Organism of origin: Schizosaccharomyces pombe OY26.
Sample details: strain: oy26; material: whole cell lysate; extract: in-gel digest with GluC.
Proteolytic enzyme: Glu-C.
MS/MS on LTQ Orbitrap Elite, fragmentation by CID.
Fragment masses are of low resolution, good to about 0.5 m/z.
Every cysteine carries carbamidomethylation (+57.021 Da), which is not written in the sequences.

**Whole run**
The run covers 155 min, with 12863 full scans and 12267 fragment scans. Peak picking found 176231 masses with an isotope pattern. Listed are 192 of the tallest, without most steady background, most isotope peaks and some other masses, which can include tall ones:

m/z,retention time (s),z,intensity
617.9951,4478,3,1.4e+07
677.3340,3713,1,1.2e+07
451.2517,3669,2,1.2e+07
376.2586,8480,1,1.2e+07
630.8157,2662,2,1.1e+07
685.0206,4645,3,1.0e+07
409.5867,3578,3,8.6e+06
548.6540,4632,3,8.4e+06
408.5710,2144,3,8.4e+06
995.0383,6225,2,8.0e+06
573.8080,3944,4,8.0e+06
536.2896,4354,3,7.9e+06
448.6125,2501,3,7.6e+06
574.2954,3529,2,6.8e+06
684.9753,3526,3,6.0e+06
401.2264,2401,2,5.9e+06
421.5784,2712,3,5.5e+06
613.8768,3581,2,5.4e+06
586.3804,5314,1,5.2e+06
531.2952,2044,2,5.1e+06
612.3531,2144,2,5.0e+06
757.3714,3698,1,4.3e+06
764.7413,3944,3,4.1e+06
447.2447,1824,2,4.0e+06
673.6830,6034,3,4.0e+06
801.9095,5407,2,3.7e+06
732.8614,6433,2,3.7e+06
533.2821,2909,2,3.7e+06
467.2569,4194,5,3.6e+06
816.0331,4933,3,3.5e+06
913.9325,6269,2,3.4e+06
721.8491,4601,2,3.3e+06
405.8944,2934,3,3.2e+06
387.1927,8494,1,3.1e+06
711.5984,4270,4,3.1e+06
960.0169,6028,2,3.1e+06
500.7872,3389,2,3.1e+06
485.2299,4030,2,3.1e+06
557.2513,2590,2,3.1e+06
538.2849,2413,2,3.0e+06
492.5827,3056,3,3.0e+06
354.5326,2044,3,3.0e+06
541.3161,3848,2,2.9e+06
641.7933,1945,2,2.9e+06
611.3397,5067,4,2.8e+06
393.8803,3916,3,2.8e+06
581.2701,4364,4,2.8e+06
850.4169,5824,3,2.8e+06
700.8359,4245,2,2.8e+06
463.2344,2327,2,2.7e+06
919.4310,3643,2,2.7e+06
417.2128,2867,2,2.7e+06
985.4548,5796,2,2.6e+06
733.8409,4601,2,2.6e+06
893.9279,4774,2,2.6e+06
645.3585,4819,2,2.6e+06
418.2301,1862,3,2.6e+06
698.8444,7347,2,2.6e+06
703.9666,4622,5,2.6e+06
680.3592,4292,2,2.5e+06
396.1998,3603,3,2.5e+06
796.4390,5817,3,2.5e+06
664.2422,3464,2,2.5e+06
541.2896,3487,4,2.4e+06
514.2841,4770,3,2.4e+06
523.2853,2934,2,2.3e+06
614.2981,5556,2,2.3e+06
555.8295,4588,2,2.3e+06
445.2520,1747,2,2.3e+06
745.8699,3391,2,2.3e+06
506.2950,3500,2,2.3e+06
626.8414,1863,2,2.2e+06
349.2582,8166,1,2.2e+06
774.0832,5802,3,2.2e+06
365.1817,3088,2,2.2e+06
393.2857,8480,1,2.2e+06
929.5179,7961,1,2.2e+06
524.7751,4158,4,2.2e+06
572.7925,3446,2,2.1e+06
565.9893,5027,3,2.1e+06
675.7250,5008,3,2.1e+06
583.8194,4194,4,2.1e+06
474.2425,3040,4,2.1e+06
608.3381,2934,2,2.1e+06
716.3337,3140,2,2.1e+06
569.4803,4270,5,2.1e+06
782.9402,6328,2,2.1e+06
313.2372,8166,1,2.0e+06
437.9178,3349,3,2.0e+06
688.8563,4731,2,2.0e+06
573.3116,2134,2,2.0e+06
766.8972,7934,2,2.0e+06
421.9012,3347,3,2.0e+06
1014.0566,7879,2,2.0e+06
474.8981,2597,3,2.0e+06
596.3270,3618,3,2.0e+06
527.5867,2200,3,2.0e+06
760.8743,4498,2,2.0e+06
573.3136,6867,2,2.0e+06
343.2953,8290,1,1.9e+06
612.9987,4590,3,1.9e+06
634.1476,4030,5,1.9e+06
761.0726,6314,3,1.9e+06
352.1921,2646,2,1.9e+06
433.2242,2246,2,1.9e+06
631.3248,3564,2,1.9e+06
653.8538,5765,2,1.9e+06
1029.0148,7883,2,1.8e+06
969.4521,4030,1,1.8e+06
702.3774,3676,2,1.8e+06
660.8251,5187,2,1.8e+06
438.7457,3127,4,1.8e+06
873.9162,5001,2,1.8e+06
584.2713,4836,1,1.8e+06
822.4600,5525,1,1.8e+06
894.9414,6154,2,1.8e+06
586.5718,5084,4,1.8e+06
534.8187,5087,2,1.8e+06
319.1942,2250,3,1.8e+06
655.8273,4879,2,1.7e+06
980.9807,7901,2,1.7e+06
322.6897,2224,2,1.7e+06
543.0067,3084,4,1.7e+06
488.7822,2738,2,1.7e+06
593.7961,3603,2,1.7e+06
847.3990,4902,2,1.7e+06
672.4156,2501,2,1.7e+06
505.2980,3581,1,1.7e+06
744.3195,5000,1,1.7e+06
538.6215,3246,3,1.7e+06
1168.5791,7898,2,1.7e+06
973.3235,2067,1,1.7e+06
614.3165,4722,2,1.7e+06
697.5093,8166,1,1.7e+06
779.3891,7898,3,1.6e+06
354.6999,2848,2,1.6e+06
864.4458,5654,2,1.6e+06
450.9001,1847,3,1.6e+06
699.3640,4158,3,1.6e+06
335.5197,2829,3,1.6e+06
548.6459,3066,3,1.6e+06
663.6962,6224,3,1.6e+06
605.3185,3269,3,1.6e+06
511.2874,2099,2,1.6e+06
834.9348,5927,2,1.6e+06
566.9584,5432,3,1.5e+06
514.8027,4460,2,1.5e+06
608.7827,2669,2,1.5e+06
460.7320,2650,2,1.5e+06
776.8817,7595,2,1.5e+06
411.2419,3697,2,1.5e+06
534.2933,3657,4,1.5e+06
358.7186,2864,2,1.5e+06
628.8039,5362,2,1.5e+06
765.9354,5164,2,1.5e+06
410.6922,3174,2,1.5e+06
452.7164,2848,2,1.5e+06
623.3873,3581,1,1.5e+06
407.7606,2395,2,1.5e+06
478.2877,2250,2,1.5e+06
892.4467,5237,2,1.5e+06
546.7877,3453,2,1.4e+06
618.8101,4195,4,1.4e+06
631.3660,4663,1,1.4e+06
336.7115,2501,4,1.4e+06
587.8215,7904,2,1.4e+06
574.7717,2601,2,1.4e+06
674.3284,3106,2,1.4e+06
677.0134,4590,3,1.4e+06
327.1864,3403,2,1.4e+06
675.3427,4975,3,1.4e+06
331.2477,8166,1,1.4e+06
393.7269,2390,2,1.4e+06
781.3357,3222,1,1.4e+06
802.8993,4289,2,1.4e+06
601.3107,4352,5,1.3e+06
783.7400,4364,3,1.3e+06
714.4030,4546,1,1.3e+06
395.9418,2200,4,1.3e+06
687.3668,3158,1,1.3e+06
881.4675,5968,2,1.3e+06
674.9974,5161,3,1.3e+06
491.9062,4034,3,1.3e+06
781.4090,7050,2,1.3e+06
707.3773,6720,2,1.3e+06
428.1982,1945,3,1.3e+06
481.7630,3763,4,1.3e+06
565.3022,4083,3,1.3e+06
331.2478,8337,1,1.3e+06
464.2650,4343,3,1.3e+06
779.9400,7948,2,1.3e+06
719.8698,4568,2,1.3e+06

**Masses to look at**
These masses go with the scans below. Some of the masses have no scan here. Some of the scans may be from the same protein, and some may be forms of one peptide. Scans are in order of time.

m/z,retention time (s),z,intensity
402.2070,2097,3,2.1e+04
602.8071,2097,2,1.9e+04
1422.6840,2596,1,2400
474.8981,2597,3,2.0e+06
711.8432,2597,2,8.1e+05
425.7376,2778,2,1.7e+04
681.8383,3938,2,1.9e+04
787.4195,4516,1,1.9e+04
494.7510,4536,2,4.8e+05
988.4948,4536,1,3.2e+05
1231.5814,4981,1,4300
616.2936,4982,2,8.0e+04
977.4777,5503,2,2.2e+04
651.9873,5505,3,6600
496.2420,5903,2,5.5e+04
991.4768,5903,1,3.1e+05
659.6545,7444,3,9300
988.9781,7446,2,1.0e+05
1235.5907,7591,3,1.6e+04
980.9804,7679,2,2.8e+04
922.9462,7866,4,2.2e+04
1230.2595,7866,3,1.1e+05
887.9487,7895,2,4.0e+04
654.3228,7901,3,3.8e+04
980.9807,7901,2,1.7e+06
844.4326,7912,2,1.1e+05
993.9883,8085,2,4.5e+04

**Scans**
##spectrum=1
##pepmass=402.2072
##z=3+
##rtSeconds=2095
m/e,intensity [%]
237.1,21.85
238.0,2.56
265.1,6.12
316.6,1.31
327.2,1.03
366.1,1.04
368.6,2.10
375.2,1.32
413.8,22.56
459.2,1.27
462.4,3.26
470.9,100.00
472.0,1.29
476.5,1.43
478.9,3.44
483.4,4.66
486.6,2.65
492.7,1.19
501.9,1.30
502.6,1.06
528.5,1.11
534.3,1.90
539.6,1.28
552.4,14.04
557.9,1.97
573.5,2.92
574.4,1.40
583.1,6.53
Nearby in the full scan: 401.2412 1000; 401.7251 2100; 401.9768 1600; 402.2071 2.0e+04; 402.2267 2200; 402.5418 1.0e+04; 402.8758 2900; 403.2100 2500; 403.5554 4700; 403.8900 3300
Peak assignments: 573.5 -> y5; 413.8 -> y7^2; 470.9 -> y8^2; 552.4 -> y9^2; 237.1 -> a2; 574.4 -> y5 13C
Candidate: TYNPRPTRAE (99%)
From: Pyruvate kinase (pyk1, Q10208)

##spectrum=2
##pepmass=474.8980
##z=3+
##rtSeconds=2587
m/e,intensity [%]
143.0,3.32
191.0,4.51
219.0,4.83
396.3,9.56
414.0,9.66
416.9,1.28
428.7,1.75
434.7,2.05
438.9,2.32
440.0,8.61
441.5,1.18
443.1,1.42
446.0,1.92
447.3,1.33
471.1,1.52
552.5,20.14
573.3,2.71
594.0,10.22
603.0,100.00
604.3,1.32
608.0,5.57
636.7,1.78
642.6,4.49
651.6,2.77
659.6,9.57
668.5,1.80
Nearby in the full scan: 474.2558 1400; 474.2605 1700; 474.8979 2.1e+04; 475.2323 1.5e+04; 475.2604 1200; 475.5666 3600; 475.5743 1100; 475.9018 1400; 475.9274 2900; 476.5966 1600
Relative to scan 1, this peptide measures about 218.07 Da heavier. Shared peaks include that scan's y5, y7^2 and y9^2.
Peak assignments: 573.3 -> y5; 414.0 -> y7^2; 552.5 -> y9^2; 440.0 -> y11-H2O^3; 191.0 -> a2; 396.3 -> y10-H2O^3 or b10-H2O^3; 594.0 -> b10-H2O^2 or y10-H2O^2; 603.0 -> y10^2 or b10^2; 659.6 -> y11-H2O^2 or y11-NH3^2
Candidate: SMTYNPRPTRAE (99%)
From: Pyruvate kinase (pyk1, Q10208)

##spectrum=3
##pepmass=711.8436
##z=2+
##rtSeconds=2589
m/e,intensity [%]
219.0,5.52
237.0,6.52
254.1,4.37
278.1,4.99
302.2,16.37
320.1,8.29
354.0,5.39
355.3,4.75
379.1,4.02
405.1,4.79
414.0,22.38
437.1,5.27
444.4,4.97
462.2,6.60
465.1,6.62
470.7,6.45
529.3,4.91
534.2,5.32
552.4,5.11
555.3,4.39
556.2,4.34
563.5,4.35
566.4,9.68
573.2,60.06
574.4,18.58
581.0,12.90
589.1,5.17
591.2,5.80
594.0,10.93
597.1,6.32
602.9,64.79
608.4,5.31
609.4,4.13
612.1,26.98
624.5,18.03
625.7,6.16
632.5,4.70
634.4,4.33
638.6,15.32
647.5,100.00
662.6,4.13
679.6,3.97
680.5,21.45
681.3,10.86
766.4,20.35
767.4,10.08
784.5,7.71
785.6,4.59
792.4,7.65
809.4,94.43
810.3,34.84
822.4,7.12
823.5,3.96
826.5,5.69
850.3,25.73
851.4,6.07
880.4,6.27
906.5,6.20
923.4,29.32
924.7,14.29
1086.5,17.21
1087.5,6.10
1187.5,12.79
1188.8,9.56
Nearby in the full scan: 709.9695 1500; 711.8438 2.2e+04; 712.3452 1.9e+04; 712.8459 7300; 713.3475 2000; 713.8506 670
Same neutral mass as scan 2, at another charge and at about the same time. Recurring here: scan 2's y5, y7^2 and y9^2.
Peak assignments: 573.2 -> y5; 826.5 -> y7; 414.0 -> y7^2; 470.7 -> y8^2; 552.4 -> y9^2; 320.1 -> b3; 597.1 -> b5; 850.3 -> b7; 555.3 -> y5-H2O; 809.4 -> y7-NH3; 923.4 -> y8-NH3; 1086.5 -> y9-NH3; 302.2 -> b3-H2O; 465.1 -> b4-H2O; 822.4 -> a7; 594.0 -> y10-H2O^2 or b10-H2O^2; 602.9 -> y10^2 or b10^2; 1187.5 -> b10-NH3 or y10-NH3; 574.4 -> y5 13C; 810.3 -> y7-NH3 13C; 851.4 -> b7 13C; 1087.5 -> y9-NH3 13C
Candidate: SMTYNPRPTRAE (99%)
From: Pyruvate kinase (pyk1, Q10208)

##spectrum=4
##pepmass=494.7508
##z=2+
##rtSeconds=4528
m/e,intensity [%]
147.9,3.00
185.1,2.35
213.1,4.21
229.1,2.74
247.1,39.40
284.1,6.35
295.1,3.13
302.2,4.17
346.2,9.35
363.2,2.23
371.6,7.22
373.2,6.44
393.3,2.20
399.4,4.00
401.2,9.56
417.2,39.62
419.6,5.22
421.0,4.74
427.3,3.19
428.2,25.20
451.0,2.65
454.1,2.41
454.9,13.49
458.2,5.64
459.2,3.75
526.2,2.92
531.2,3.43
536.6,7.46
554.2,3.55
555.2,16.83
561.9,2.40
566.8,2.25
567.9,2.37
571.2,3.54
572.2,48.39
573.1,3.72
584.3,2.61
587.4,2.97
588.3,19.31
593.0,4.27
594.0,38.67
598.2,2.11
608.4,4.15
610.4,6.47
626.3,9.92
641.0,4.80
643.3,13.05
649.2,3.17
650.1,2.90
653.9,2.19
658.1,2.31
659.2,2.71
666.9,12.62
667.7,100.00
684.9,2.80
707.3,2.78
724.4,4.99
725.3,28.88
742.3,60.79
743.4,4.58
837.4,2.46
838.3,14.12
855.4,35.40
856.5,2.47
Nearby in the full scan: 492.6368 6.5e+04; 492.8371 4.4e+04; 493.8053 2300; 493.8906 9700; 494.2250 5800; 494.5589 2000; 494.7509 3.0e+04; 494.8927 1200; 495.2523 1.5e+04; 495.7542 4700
Peak assignments: 247.1 -> y2; 346.2 -> y3; 417.2 -> y4; 531.2 -> y5; 588.3 -> y6; 302.2 -> b3; 401.2 -> b4; 458.2 -> b5; 572.2 -> b6; 643.3 -> b7; 742.3 -> b8; 855.4 -> b9; 229.1 -> y2-H2O; 571.2 -> y6-NH3; 284.1 -> b3-H2O; 554.2 -> b6-H2O; 555.2 -> b6-NH3; 626.3 -> b7-NH3; 724.4 -> b8-H2O; 725.3 -> b8-NH3; 837.4 -> b9-H2O; 838.3 -> b9-NH3; 373.2 -> a4; 573.1 -> b6 13C; 743.4 -> b8 13C; 856.5 -> b9 13C
Candidate: VSDVGNAVLD (99%)
From: Pyruvate kinase (pyk1, Q10208)

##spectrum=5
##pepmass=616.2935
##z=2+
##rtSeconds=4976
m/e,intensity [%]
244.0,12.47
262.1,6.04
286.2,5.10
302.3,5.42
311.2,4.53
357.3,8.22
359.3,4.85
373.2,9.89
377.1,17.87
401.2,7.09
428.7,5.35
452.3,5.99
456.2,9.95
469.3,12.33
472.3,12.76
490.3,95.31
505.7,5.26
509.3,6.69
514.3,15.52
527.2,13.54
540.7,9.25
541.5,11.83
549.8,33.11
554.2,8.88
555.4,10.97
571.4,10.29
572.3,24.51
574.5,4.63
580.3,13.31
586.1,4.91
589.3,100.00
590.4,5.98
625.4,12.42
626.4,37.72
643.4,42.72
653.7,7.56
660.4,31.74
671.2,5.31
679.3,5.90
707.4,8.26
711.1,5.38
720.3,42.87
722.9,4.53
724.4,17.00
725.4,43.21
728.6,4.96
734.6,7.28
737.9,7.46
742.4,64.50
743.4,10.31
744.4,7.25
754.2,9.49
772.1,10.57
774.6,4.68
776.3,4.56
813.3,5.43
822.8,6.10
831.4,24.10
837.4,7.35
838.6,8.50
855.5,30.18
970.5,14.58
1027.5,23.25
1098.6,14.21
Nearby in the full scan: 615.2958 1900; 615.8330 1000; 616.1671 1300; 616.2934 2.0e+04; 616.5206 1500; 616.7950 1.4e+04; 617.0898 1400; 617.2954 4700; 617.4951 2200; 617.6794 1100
Compared with scan 4, the neutral mass is about 243.09 Da heavier. The peaks in common include scan 4's b3, b4, b6, b7, b8 and b9. Moved by the same mass: that scan's y2 to 490.3 (y5 here), y3 to 589.3 (y6 here), y4 to 660.4 (y7 here), y6 to 831.4 (y9 here).
Peak assignments: 262.1 -> y3; 377.1 -> y4; 490.3 -> y5; 589.3 -> y6; 660.4 -> y7; 831.4 -> y9; 302.3 -> b3; 401.2 -> b4; 572.3 -> b6; 643.4 -> b7; 742.4 -> b8; 855.5 -> b9; 970.5 -> b10; 1027.5 -> b11; 1098.6 -> b12; 472.3 -> y5-H2O; 571.4 -> y6-H2O; 625.4 -> b7-H2O; 626.4 -> b7-NH3; 724.4 -> b8-H2O; 725.4 -> b8-NH3; 837.4 -> b9-H2O; 373.2 -> a4; 590.4 -> y6 13C; 743.4 -> b8 13C
Candidate: VSDVGNAVLDGAD (99%)
From: Pyruvate kinase (pyk1, Q10208)

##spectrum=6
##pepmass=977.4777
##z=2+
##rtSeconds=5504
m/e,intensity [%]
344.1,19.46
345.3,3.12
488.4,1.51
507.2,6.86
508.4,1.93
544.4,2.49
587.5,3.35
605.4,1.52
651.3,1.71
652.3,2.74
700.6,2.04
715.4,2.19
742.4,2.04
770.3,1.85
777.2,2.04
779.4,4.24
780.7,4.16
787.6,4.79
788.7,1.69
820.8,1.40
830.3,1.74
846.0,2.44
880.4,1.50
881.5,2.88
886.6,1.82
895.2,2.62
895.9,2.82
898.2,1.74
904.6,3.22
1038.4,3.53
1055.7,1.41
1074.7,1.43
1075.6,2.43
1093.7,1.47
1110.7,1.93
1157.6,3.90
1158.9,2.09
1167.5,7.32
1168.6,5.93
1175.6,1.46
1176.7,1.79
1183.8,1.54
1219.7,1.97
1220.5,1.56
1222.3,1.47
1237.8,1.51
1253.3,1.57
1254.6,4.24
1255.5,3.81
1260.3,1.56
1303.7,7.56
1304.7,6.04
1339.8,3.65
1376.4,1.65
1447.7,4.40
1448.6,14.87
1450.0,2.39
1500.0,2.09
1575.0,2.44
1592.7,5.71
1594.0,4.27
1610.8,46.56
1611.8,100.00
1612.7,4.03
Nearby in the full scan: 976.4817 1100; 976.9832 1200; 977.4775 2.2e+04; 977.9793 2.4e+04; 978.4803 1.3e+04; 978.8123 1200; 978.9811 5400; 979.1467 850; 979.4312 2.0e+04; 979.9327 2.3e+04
Peak assignments: 344.1 -> y3; 507.2 -> y4; 651.3 -> y6; 779.4 -> y7; 1167.5 -> y11; 1254.6 -> y12; 1175.6 -> b12; 1303.7 -> b13; 652.3 -> b13^2; 1447.7 -> b15; 1610.8 -> b16; 1157.6 -> b12-H2O; 1592.7 -> b16-H2O; 508.4 -> y4 13C; 1168.6 -> y11 13C; 1255.5 -> y12 13C; 1304.7 -> b13 13C
Candidate: GADLVMLSGETTKGSYPVE (99%)
From: Pyruvate kinase (pyk1, Q10208)

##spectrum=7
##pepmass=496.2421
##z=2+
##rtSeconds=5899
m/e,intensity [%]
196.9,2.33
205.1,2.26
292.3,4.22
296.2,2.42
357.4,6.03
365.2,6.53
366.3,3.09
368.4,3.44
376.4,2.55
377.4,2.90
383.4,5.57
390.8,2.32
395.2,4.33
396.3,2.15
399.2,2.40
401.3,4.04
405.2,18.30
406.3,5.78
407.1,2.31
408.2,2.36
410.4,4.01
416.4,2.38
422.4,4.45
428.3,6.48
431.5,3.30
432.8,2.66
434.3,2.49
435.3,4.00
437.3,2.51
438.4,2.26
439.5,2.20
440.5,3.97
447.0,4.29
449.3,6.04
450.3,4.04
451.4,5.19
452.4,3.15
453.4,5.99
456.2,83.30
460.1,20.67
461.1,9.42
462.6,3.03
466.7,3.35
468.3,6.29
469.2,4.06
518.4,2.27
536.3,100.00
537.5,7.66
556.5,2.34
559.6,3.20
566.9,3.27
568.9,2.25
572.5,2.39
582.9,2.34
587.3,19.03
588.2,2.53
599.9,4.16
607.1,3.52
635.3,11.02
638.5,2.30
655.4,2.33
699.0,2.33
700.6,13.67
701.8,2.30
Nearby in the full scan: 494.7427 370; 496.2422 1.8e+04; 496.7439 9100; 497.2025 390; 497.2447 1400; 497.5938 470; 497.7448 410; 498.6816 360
Peak assignments: 205.1 -> y2; 292.3 -> y3; 405.2 -> y4; 536.3 -> y5; 635.3 -> y6; 357.4 -> b4; 456.2 -> b5; 587.3 -> b6; 700.6 -> b7; 406.3 -> y4 13C; 537.5 -> y5 13C; 588.2 -> b6 13C
Candidate: GADLVMLSGE (99%)
From: Pyruvate kinase (pyk1, Q10208)

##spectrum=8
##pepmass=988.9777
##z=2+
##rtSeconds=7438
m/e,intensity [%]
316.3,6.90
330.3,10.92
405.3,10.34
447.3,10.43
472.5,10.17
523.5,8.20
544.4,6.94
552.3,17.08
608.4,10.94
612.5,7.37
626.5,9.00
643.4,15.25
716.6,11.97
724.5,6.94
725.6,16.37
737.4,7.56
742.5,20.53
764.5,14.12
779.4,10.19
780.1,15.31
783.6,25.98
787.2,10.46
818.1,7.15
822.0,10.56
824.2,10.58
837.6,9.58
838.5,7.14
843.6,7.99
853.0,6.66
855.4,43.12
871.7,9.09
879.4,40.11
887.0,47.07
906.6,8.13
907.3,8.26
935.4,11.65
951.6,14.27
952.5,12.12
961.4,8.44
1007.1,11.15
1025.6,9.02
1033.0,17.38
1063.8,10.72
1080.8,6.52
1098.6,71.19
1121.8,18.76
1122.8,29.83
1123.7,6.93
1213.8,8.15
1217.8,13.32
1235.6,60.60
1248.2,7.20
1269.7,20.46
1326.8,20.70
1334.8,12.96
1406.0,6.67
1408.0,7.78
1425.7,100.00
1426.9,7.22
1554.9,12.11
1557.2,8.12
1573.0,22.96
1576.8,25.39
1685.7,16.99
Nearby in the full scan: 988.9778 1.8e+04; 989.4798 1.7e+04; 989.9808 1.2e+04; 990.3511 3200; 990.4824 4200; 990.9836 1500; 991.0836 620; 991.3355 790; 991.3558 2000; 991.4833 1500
Relative to scan 5, this peptide measures about 745.37 Da heavier. The peaks in common include scan 5's b7, b8, b9 and b12. Moved by the same mass: that scan's y4 to 1122.8 (y11 here), y5 to 1235.6 (y12 here), y6 to 1334.8 (y13 here), y7 to 1406.0 (y14 here), y9 to 1576.8 (y16 here).
Peak assignments: 405.3 -> y4; 552.3 -> y5; 764.5 -> y7; 879.4 -> y8; 1122.8 -> y11; 1235.6 -> y12; 1334.8 -> y13; 1406.0 -> y14; 1576.8 -> y16; 643.4 -> b7; 742.5 -> b8; 855.4 -> b9; 1098.6 -> b12; 1213.8 -> b13; 1326.8 -> b14; 1425.7 -> b15; 1573.0 -> b16; 1685.7 -> b17; 626.5 -> b7-NH3; 724.5 -> b8-H2O; 725.6 -> b8-NH3; 837.6 -> b9-H2O; 1080.8 -> b12-H2O; 1408.0 -> b15-H2O; 1554.9 -> b16-H2O; 544.4 -> a6; 1123.7 -> y11 13C; 1426.9 -> b15 13C
Candidate: VSDVGNAVLDGADLVM(ox)LSGE (99%)
From: Pyruvate kinase (pyk1, Q10208)

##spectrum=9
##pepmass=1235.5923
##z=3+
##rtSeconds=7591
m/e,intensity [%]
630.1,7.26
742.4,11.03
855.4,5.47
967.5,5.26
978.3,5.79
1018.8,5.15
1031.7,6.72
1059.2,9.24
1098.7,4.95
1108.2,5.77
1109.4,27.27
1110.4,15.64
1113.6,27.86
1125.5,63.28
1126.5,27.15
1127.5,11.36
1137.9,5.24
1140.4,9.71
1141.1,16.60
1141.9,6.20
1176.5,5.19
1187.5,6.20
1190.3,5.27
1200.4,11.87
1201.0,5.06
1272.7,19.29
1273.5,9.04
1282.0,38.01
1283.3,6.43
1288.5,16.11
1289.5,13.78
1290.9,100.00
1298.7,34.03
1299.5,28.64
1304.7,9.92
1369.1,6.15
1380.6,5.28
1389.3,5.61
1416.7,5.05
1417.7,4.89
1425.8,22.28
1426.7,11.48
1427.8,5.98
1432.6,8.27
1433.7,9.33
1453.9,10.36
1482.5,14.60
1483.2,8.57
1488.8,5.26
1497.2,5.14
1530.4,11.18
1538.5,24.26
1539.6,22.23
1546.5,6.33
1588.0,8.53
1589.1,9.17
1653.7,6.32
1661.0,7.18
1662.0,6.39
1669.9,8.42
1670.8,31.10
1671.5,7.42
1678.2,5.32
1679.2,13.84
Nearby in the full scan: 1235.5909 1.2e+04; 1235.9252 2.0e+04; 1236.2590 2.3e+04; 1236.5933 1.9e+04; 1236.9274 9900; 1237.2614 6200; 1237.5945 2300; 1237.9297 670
Relative to scan 8, the neutral mass is about 1727.81 Da heavier. The peaks in common include that scan's b8, b9 and b12.
Peak assignments: 630.1 -> y5; 1125.5 -> y10; 1288.5 -> y11; 1432.6 -> y13; 1140.4 -> y21^2; 1190.3 -> y22^2; 1482.5 -> y28^2; 742.4 -> b8; 855.4 -> b9; 1098.7 -> b12; 1669.9 -> b17; 1290.9 -> b26^2; 1488.8 -> b30^2; 1538.5 -> b31^2; 1589.1 -> b32^2; 1670.8 -> b33^2; 1416.7 -> y27-H2O^2; 1298.7 -> a14; 1282.0 -> b26-H2O^2 or b26-NH3^2; 1425.8 -> b15 or y27^2; 1126.5 -> y10 13C; 1289.5 -> y11 13C
Candidate: VSDVGNAVLDGADLVMLSGETTKGSYPVEAVTYM(ox)AE (90%)
From: Pyruvate kinase (pyk1, Q10208)

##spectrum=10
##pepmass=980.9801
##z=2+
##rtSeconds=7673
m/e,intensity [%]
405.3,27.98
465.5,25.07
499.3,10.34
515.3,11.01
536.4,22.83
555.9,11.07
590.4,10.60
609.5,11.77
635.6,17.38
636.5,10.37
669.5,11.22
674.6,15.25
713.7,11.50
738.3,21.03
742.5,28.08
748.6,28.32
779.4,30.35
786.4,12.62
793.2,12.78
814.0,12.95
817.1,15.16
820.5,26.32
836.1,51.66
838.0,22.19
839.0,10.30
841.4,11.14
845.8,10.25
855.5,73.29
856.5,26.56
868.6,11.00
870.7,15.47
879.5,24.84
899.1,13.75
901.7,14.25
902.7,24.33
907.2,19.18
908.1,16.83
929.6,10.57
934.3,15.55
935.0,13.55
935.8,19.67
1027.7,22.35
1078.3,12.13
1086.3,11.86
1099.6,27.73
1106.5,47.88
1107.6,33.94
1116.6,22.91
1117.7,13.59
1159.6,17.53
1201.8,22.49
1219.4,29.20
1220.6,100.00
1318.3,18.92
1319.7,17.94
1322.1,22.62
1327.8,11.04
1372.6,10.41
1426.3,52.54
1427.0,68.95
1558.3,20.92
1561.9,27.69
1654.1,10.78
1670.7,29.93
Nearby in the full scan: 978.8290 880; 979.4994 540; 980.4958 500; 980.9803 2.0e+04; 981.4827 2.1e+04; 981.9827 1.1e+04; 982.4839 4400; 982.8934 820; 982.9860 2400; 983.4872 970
Relative to scan 8, this peptide measures about 16.00 Da lighter. Recurring here: scan 8's b8, b9 and y4. Shifted by that mass: scan 8's y5 to 536.4, y7 to 748.6, y11 to 1106.5, y12 to 1219.4.
Peak assignments: 405.3 -> y4; 536.4 -> y5; 635.6 -> y6; 748.6 -> y7; 934.3 -> y9; 1106.5 -> y11; 1219.4 -> y12; 742.5 -> b8; 855.5 -> b9; 1027.7 -> b11; 856.5 -> b9 13C; 1107.6 -> y11 13C
Candidate: VSDVGNAVLDGADLVMLSGE (90%)
From: Pyruvate kinase (pyk1, Q10208)

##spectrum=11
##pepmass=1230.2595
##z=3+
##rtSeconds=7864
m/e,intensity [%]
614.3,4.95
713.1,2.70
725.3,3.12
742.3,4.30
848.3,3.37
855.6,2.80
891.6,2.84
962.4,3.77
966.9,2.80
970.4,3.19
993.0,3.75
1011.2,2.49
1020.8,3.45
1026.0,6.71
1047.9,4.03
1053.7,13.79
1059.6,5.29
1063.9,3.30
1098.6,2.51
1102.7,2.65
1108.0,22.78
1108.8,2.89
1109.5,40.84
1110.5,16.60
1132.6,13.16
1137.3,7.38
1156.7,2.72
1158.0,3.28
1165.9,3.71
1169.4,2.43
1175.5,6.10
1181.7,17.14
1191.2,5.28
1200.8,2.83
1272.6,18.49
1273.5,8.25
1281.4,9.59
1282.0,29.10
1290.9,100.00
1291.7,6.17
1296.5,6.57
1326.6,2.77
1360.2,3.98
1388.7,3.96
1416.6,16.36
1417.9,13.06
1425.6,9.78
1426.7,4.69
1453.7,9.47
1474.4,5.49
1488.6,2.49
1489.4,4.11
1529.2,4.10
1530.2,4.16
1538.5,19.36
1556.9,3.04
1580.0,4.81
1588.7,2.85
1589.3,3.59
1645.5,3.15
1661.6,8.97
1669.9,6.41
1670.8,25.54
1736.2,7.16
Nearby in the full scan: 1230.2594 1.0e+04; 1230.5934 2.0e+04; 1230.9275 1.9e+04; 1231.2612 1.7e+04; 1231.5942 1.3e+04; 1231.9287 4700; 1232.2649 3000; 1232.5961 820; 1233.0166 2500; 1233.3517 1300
Against scan 9, the neutral mass is about 16.00 Da lighter. The peaks in common include that scan's b8, b12, b17, b26^2 and b31^2. Moved by the same mass, divided by the ion's charge: scan 9's y5 to 614.3, y10 to 1109.5, y11 to 1272.6, y13 to 1416.6, y21^2 to 1132.6.
Peak assignments: 614.3 -> y5; 1109.5 -> y10; 1272.6 -> y11; 1416.6 -> y13; 966.9 -> y18^2; 1132.6 -> y21^2; 1360.2 -> y26^2; 1417.9 -> y27^2; 1474.4 -> y28^2; 742.3 -> b8; 970.4 -> b10; 1098.6 -> b12; 1326.6 -> b14; 1425.6 -> b15; 1669.9 -> b17; 1137.3 -> b23^2; 1290.9 -> b26^2; 1388.7 -> b28^2; 1538.5 -> b31^2; 725.3 -> b8-NH3; 1661.6 -> b33-H2O^2; 1282.0 -> b26-H2O^2 or b26-NH3^2; 1110.5 -> y10 13C; 1273.5 -> y11 13C; 1426.7 -> b15 13C
Candidate: VSDVGNAVLDGADLVMLSGETTKGSYPVEAVTYMAE (99%)
From: Pyruvate kinase (pyk1, Q10208)

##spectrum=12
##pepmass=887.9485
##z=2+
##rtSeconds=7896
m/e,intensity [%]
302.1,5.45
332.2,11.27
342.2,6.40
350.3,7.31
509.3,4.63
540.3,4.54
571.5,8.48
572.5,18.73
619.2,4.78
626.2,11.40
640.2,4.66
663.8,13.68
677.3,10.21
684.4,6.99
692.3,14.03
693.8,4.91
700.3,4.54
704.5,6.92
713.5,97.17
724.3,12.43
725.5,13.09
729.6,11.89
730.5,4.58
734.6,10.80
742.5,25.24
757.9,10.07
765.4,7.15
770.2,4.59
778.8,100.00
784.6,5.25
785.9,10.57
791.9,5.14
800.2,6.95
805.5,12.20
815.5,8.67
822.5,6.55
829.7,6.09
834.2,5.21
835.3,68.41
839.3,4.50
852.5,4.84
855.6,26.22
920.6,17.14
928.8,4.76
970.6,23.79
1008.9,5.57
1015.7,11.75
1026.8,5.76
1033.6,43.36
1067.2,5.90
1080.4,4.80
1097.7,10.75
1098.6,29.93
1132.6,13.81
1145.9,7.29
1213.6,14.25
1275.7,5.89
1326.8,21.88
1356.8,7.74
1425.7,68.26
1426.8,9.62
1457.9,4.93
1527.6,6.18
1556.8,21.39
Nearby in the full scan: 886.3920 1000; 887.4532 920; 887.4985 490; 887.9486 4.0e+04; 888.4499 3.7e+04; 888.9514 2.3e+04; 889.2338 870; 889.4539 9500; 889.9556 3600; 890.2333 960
Compared with scan 10, the neutral mass is about 186.06 Da lighter. Shared peaks include that scan's b8 and b9. Shifted by that mass: scan 10's y5 to 350.3 (y3 here), y11 to 920.6 (y9 here), y12 to 1033.6 (y10 here).
Peak assignments: 350.3 -> y3; 677.3 -> y6; 805.5 -> y8; 920.6 -> y9; 1033.6 -> y10; 1132.6 -> y11; 302.1 -> b3; 572.5 -> b6; 742.5 -> b8; 855.6 -> b9; 970.6 -> b10; 1098.6 -> b12; 1213.6 -> b13; 1326.8 -> b14; 1425.7 -> b15; 1556.8 -> b16; 332.2 -> y3-H2O; 1015.7 -> y10-H2O; 1356.8 -> y14-H2O; 725.5 -> b8-NH3; 1426.8 -> b15 13C
Candidate: VSDVGNAVLDGADLVMLS (99%)
From: Pyruvate kinase (pyk1, Q10208)

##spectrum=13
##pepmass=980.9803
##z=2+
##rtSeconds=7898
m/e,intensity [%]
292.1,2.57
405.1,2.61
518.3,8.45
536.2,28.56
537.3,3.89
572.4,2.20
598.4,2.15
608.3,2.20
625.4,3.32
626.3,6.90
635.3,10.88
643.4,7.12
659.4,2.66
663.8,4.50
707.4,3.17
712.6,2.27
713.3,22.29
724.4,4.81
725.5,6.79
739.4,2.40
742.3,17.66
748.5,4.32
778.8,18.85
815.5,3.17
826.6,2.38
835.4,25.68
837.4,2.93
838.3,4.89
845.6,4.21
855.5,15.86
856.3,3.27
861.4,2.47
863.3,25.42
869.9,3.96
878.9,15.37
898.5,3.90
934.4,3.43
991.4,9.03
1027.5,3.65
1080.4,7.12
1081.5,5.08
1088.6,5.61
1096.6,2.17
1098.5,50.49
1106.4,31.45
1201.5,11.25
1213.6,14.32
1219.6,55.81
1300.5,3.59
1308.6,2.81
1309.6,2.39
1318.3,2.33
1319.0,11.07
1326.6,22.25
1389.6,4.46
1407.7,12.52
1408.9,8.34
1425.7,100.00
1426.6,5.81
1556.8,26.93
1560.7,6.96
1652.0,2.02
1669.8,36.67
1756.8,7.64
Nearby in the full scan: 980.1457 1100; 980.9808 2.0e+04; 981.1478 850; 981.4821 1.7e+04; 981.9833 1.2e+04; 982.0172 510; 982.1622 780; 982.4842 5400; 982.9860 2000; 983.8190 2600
The same precursor as scan 10, but 4 min later. Recurring here: that scan's b11, y4, y5, y6, y7, y9, y11 and y12.
Peak assignments: 292.1 -> y3; 405.1 -> y4; 536.2 -> y5; 635.3 -> y6; 748.5 -> y7; 863.3 -> y8; 934.4 -> y9; 991.4 -> y10; 1106.4 -> y11; 1219.6 -> y12; 1389.6 -> y14; 1560.7 -> y16; 643.4 -> b7; 742.3 -> b8; 855.5 -> b9; 1027.5 -> b11; 1098.5 -> b12; 1213.6 -> b13; 1326.6 -> b14; 1425.7 -> b15; 1556.8 -> b16; 1669.8 -> b17; 518.3 -> y5-H2O; 1201.5 -> y12-H2O; 625.4 -> b7-H2O; 626.3 -> b7-NH3; 724.4 -> b8-H2O; 837.4 -> b9-H2O; 838.3 -> b9-NH3; 1080.4 -> b12-H2O; 1308.6 -> b14-H2O; 1407.7 -> b15-H2O; 537.3 -> y5 13C; 856.3 -> b9 13C; 1408.9 -> b15-H2O 13C; 1426.6 -> b15 13C
Candidate: VSDVGNAVLDGADLVMLSGE (99%)
From: Pyruvate kinase (pyk1, Q10208)

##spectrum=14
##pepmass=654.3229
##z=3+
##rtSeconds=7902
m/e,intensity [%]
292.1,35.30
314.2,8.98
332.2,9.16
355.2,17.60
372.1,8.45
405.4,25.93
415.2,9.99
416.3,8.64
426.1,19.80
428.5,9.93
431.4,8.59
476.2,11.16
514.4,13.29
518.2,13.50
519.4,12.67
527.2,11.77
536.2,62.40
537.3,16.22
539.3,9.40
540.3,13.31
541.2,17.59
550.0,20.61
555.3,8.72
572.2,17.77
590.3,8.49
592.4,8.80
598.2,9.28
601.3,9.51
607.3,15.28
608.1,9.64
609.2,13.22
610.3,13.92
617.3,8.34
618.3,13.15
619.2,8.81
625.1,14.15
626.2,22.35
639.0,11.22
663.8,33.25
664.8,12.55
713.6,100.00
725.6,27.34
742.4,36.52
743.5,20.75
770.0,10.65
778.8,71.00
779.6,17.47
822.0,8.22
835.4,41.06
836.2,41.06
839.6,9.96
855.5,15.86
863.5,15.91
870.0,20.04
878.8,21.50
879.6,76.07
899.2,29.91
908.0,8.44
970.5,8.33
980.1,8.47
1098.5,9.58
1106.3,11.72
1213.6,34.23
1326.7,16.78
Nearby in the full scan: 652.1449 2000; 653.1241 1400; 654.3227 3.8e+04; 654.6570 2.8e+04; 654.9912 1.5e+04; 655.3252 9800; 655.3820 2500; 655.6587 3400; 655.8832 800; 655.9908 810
The same neutral mass as scan 13, at another charge and at about the same time. Recurring here: scan 13's b8, b9, b12, b13, b14, y3, y5 and y8.
Peak assignments: 292.1 -> y3; 536.2 -> y5; 863.5 -> y8; 572.2 -> b6; 742.4 -> b8; 855.5 -> b9; 970.5 -> b10; 514.4 -> b11^2; 1098.5 -> b12; 550.0 -> b12^2; 1213.6 -> b13; 607.3 -> b13^2; 1326.7 -> b14; 663.8 -> b14^2; 713.6 -> b15^2; 778.8 -> b16^2; 835.4 -> b17^2; 518.2 -> y5-H2O; 617.3 -> y6-H2O; 626.2 -> b7-NH3; 598.2 -> b13-H2O^2; 770.0 -> b16-H2O^2; 870.0 -> b18-H2O^2; 537.3 -> y5 13C; 743.5 -> b8 13C
Candidate: VSDVGNAVLDGADLVMLSGE (99%)
From: Pyruvate kinase (pyk1, Q10208)

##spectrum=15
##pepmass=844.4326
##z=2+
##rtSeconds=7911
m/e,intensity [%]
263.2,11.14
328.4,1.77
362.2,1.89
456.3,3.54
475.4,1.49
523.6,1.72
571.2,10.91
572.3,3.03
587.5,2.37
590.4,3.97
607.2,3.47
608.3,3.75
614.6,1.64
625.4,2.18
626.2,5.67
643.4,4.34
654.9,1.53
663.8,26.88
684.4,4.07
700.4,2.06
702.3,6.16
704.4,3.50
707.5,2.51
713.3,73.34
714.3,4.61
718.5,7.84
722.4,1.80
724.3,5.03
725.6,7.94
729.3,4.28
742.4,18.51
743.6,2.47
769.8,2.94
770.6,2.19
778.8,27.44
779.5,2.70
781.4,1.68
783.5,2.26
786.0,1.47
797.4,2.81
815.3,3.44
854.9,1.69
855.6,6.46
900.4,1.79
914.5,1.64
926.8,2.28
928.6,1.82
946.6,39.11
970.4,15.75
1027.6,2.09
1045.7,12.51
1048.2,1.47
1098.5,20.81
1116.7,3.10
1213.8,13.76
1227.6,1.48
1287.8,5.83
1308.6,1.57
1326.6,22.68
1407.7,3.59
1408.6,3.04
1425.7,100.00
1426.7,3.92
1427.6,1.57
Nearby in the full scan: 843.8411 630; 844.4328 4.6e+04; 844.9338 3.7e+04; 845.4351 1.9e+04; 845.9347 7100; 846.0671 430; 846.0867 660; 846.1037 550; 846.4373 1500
Relative to scan 12, this peptide measures about 87.03 Da lighter. Recurring here: scan 12's b8, b9, b10, b12, b14 and b15. Moved by the same mass: scan 12's y3 to 263.2 (y2 here), y6 to 590.4 (y5 here), y8 to 718.5 (y7 here), y10 to 946.6 (y9 here), y11 to 1045.7 (y10 here).
Peak assignments: 263.2 -> y2; 475.4 -> y4; 590.4 -> y5; 718.5 -> y7; 946.6 -> y9; 1045.7 -> y10; 1116.7 -> y11; 1287.8 -> y13; 742.4 -> b8; 855.6 -> b9; 970.4 -> b10; 1098.5 -> b12; 1326.6 -> b14; 1425.7 -> b15; 700.4 -> y7-H2O; 625.4 -> b7-H2O; 626.2 -> b7-NH3; 725.6 -> b8-NH3; 1407.7 -> b15-H2O; 1213.8 -> b13 or y12-NH3; 743.6 -> b8 13C; 1408.6 -> b15-H2O 13C; 1426.7 -> b15 13C
Candidate: VSDVGNAVLDGADLVML (99%)
From: Pyruvate kinase (pyk1, Q10208)

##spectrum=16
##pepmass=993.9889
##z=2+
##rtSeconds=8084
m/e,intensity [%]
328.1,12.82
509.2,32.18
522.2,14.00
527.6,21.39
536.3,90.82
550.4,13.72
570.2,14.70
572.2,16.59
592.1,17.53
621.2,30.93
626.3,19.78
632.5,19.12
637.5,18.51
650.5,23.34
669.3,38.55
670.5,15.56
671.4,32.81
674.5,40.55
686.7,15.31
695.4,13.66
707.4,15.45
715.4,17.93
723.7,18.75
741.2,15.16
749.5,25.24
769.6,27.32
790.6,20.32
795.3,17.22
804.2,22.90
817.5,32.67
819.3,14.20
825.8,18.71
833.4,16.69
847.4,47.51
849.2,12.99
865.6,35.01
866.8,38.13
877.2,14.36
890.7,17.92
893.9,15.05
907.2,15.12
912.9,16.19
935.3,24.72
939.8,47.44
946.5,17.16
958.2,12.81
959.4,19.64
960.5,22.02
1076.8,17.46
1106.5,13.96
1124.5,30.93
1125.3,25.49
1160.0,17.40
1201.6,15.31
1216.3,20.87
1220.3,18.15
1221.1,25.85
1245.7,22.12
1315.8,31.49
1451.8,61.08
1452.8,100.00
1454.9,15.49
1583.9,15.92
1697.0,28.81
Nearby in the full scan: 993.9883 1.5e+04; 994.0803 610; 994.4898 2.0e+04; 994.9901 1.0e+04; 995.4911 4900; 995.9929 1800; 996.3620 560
Peak assignments: 536.3 -> y5; 1106.5 -> y11; 328.1 -> b3; 669.3 -> b7; 1124.5 -> b12; 1451.8 -> b15; 1201.6 -> y12-H2O; 570.2 -> a6; 1125.3 -> b12 13C
Candidate: (+26)-VSDVGNAVLDGADLVMLSGE (25%)
From: Pyruvate kinase (pyk1, Q10208), if the peptide is right

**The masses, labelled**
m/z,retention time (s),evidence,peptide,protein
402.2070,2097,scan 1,TYNPRPTRAE,pyk1
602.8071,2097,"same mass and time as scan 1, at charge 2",TYNPRPTRAE,pyk1
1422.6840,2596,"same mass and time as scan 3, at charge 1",SMTYNPRPTRAE,pyk1
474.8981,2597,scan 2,SMTYNPRPTRAE,pyk1
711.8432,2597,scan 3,SMTYNPRPTRAE,pyk1
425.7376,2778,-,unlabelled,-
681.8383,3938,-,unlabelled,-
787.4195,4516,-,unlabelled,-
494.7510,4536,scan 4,VSDVGNAVLD,pyk1
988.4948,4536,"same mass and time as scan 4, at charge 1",VSDVGNAVLD,pyk1
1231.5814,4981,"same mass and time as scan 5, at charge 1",VSDVGNAVLDGAD,pyk1
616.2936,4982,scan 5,VSDVGNAVLDGAD,pyk1
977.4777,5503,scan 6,GADLVMLSGETTKGSYPVE,pyk1
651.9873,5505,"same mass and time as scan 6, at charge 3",GADLVMLSGETTKGSYPVE,pyk1
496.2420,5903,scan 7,GADLVMLSGE,pyk1
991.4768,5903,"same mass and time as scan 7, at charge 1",GADLVMLSGE,pyk1
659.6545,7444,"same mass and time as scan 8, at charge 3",VSDVGNAVLDGADLVM(ox)LSGE,pyk1
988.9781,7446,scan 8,VSDVGNAVLDGADLVM(ox)LSGE,pyk1
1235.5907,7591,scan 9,VSDVGNAVLDGADLVMLSGETTKGSYPVEAVTYM(ox)AE,pyk1
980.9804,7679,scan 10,VSDVGNAVLDGADLVMLSGE,pyk1
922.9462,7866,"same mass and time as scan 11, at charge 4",VSDVGNAVLDGADLVMLSGETTKGSYPVEAVTYMAE,pyk1
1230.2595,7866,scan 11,VSDVGNAVLDGADLVMLSGETTKGSYPVEAVTYMAE,pyk1
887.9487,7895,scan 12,VSDVGNAVLDGADLVMLS,pyk1
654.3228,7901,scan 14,VSDVGNAVLDGADLVMLSGE,pyk1
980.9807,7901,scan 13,VSDVGNAVLDGADLVMLSGE,pyk1
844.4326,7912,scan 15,VSDVGNAVLDGADLVML,pyk1
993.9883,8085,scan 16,(+26)-VSDVGNAVLDGADLVMLSGE (only a guess),"pyk1, if the peptide is right"

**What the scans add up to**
- Scans 1, 2, 3, 4, 5, 6, 7, 8, 9, 10, 11, 12, 13, 14 and 15: 10 peptides of Pyruvate kinase (pyk1, Q10208). These scans cover residues 310-357 of its 509 residues. Scan 16 may belong here too.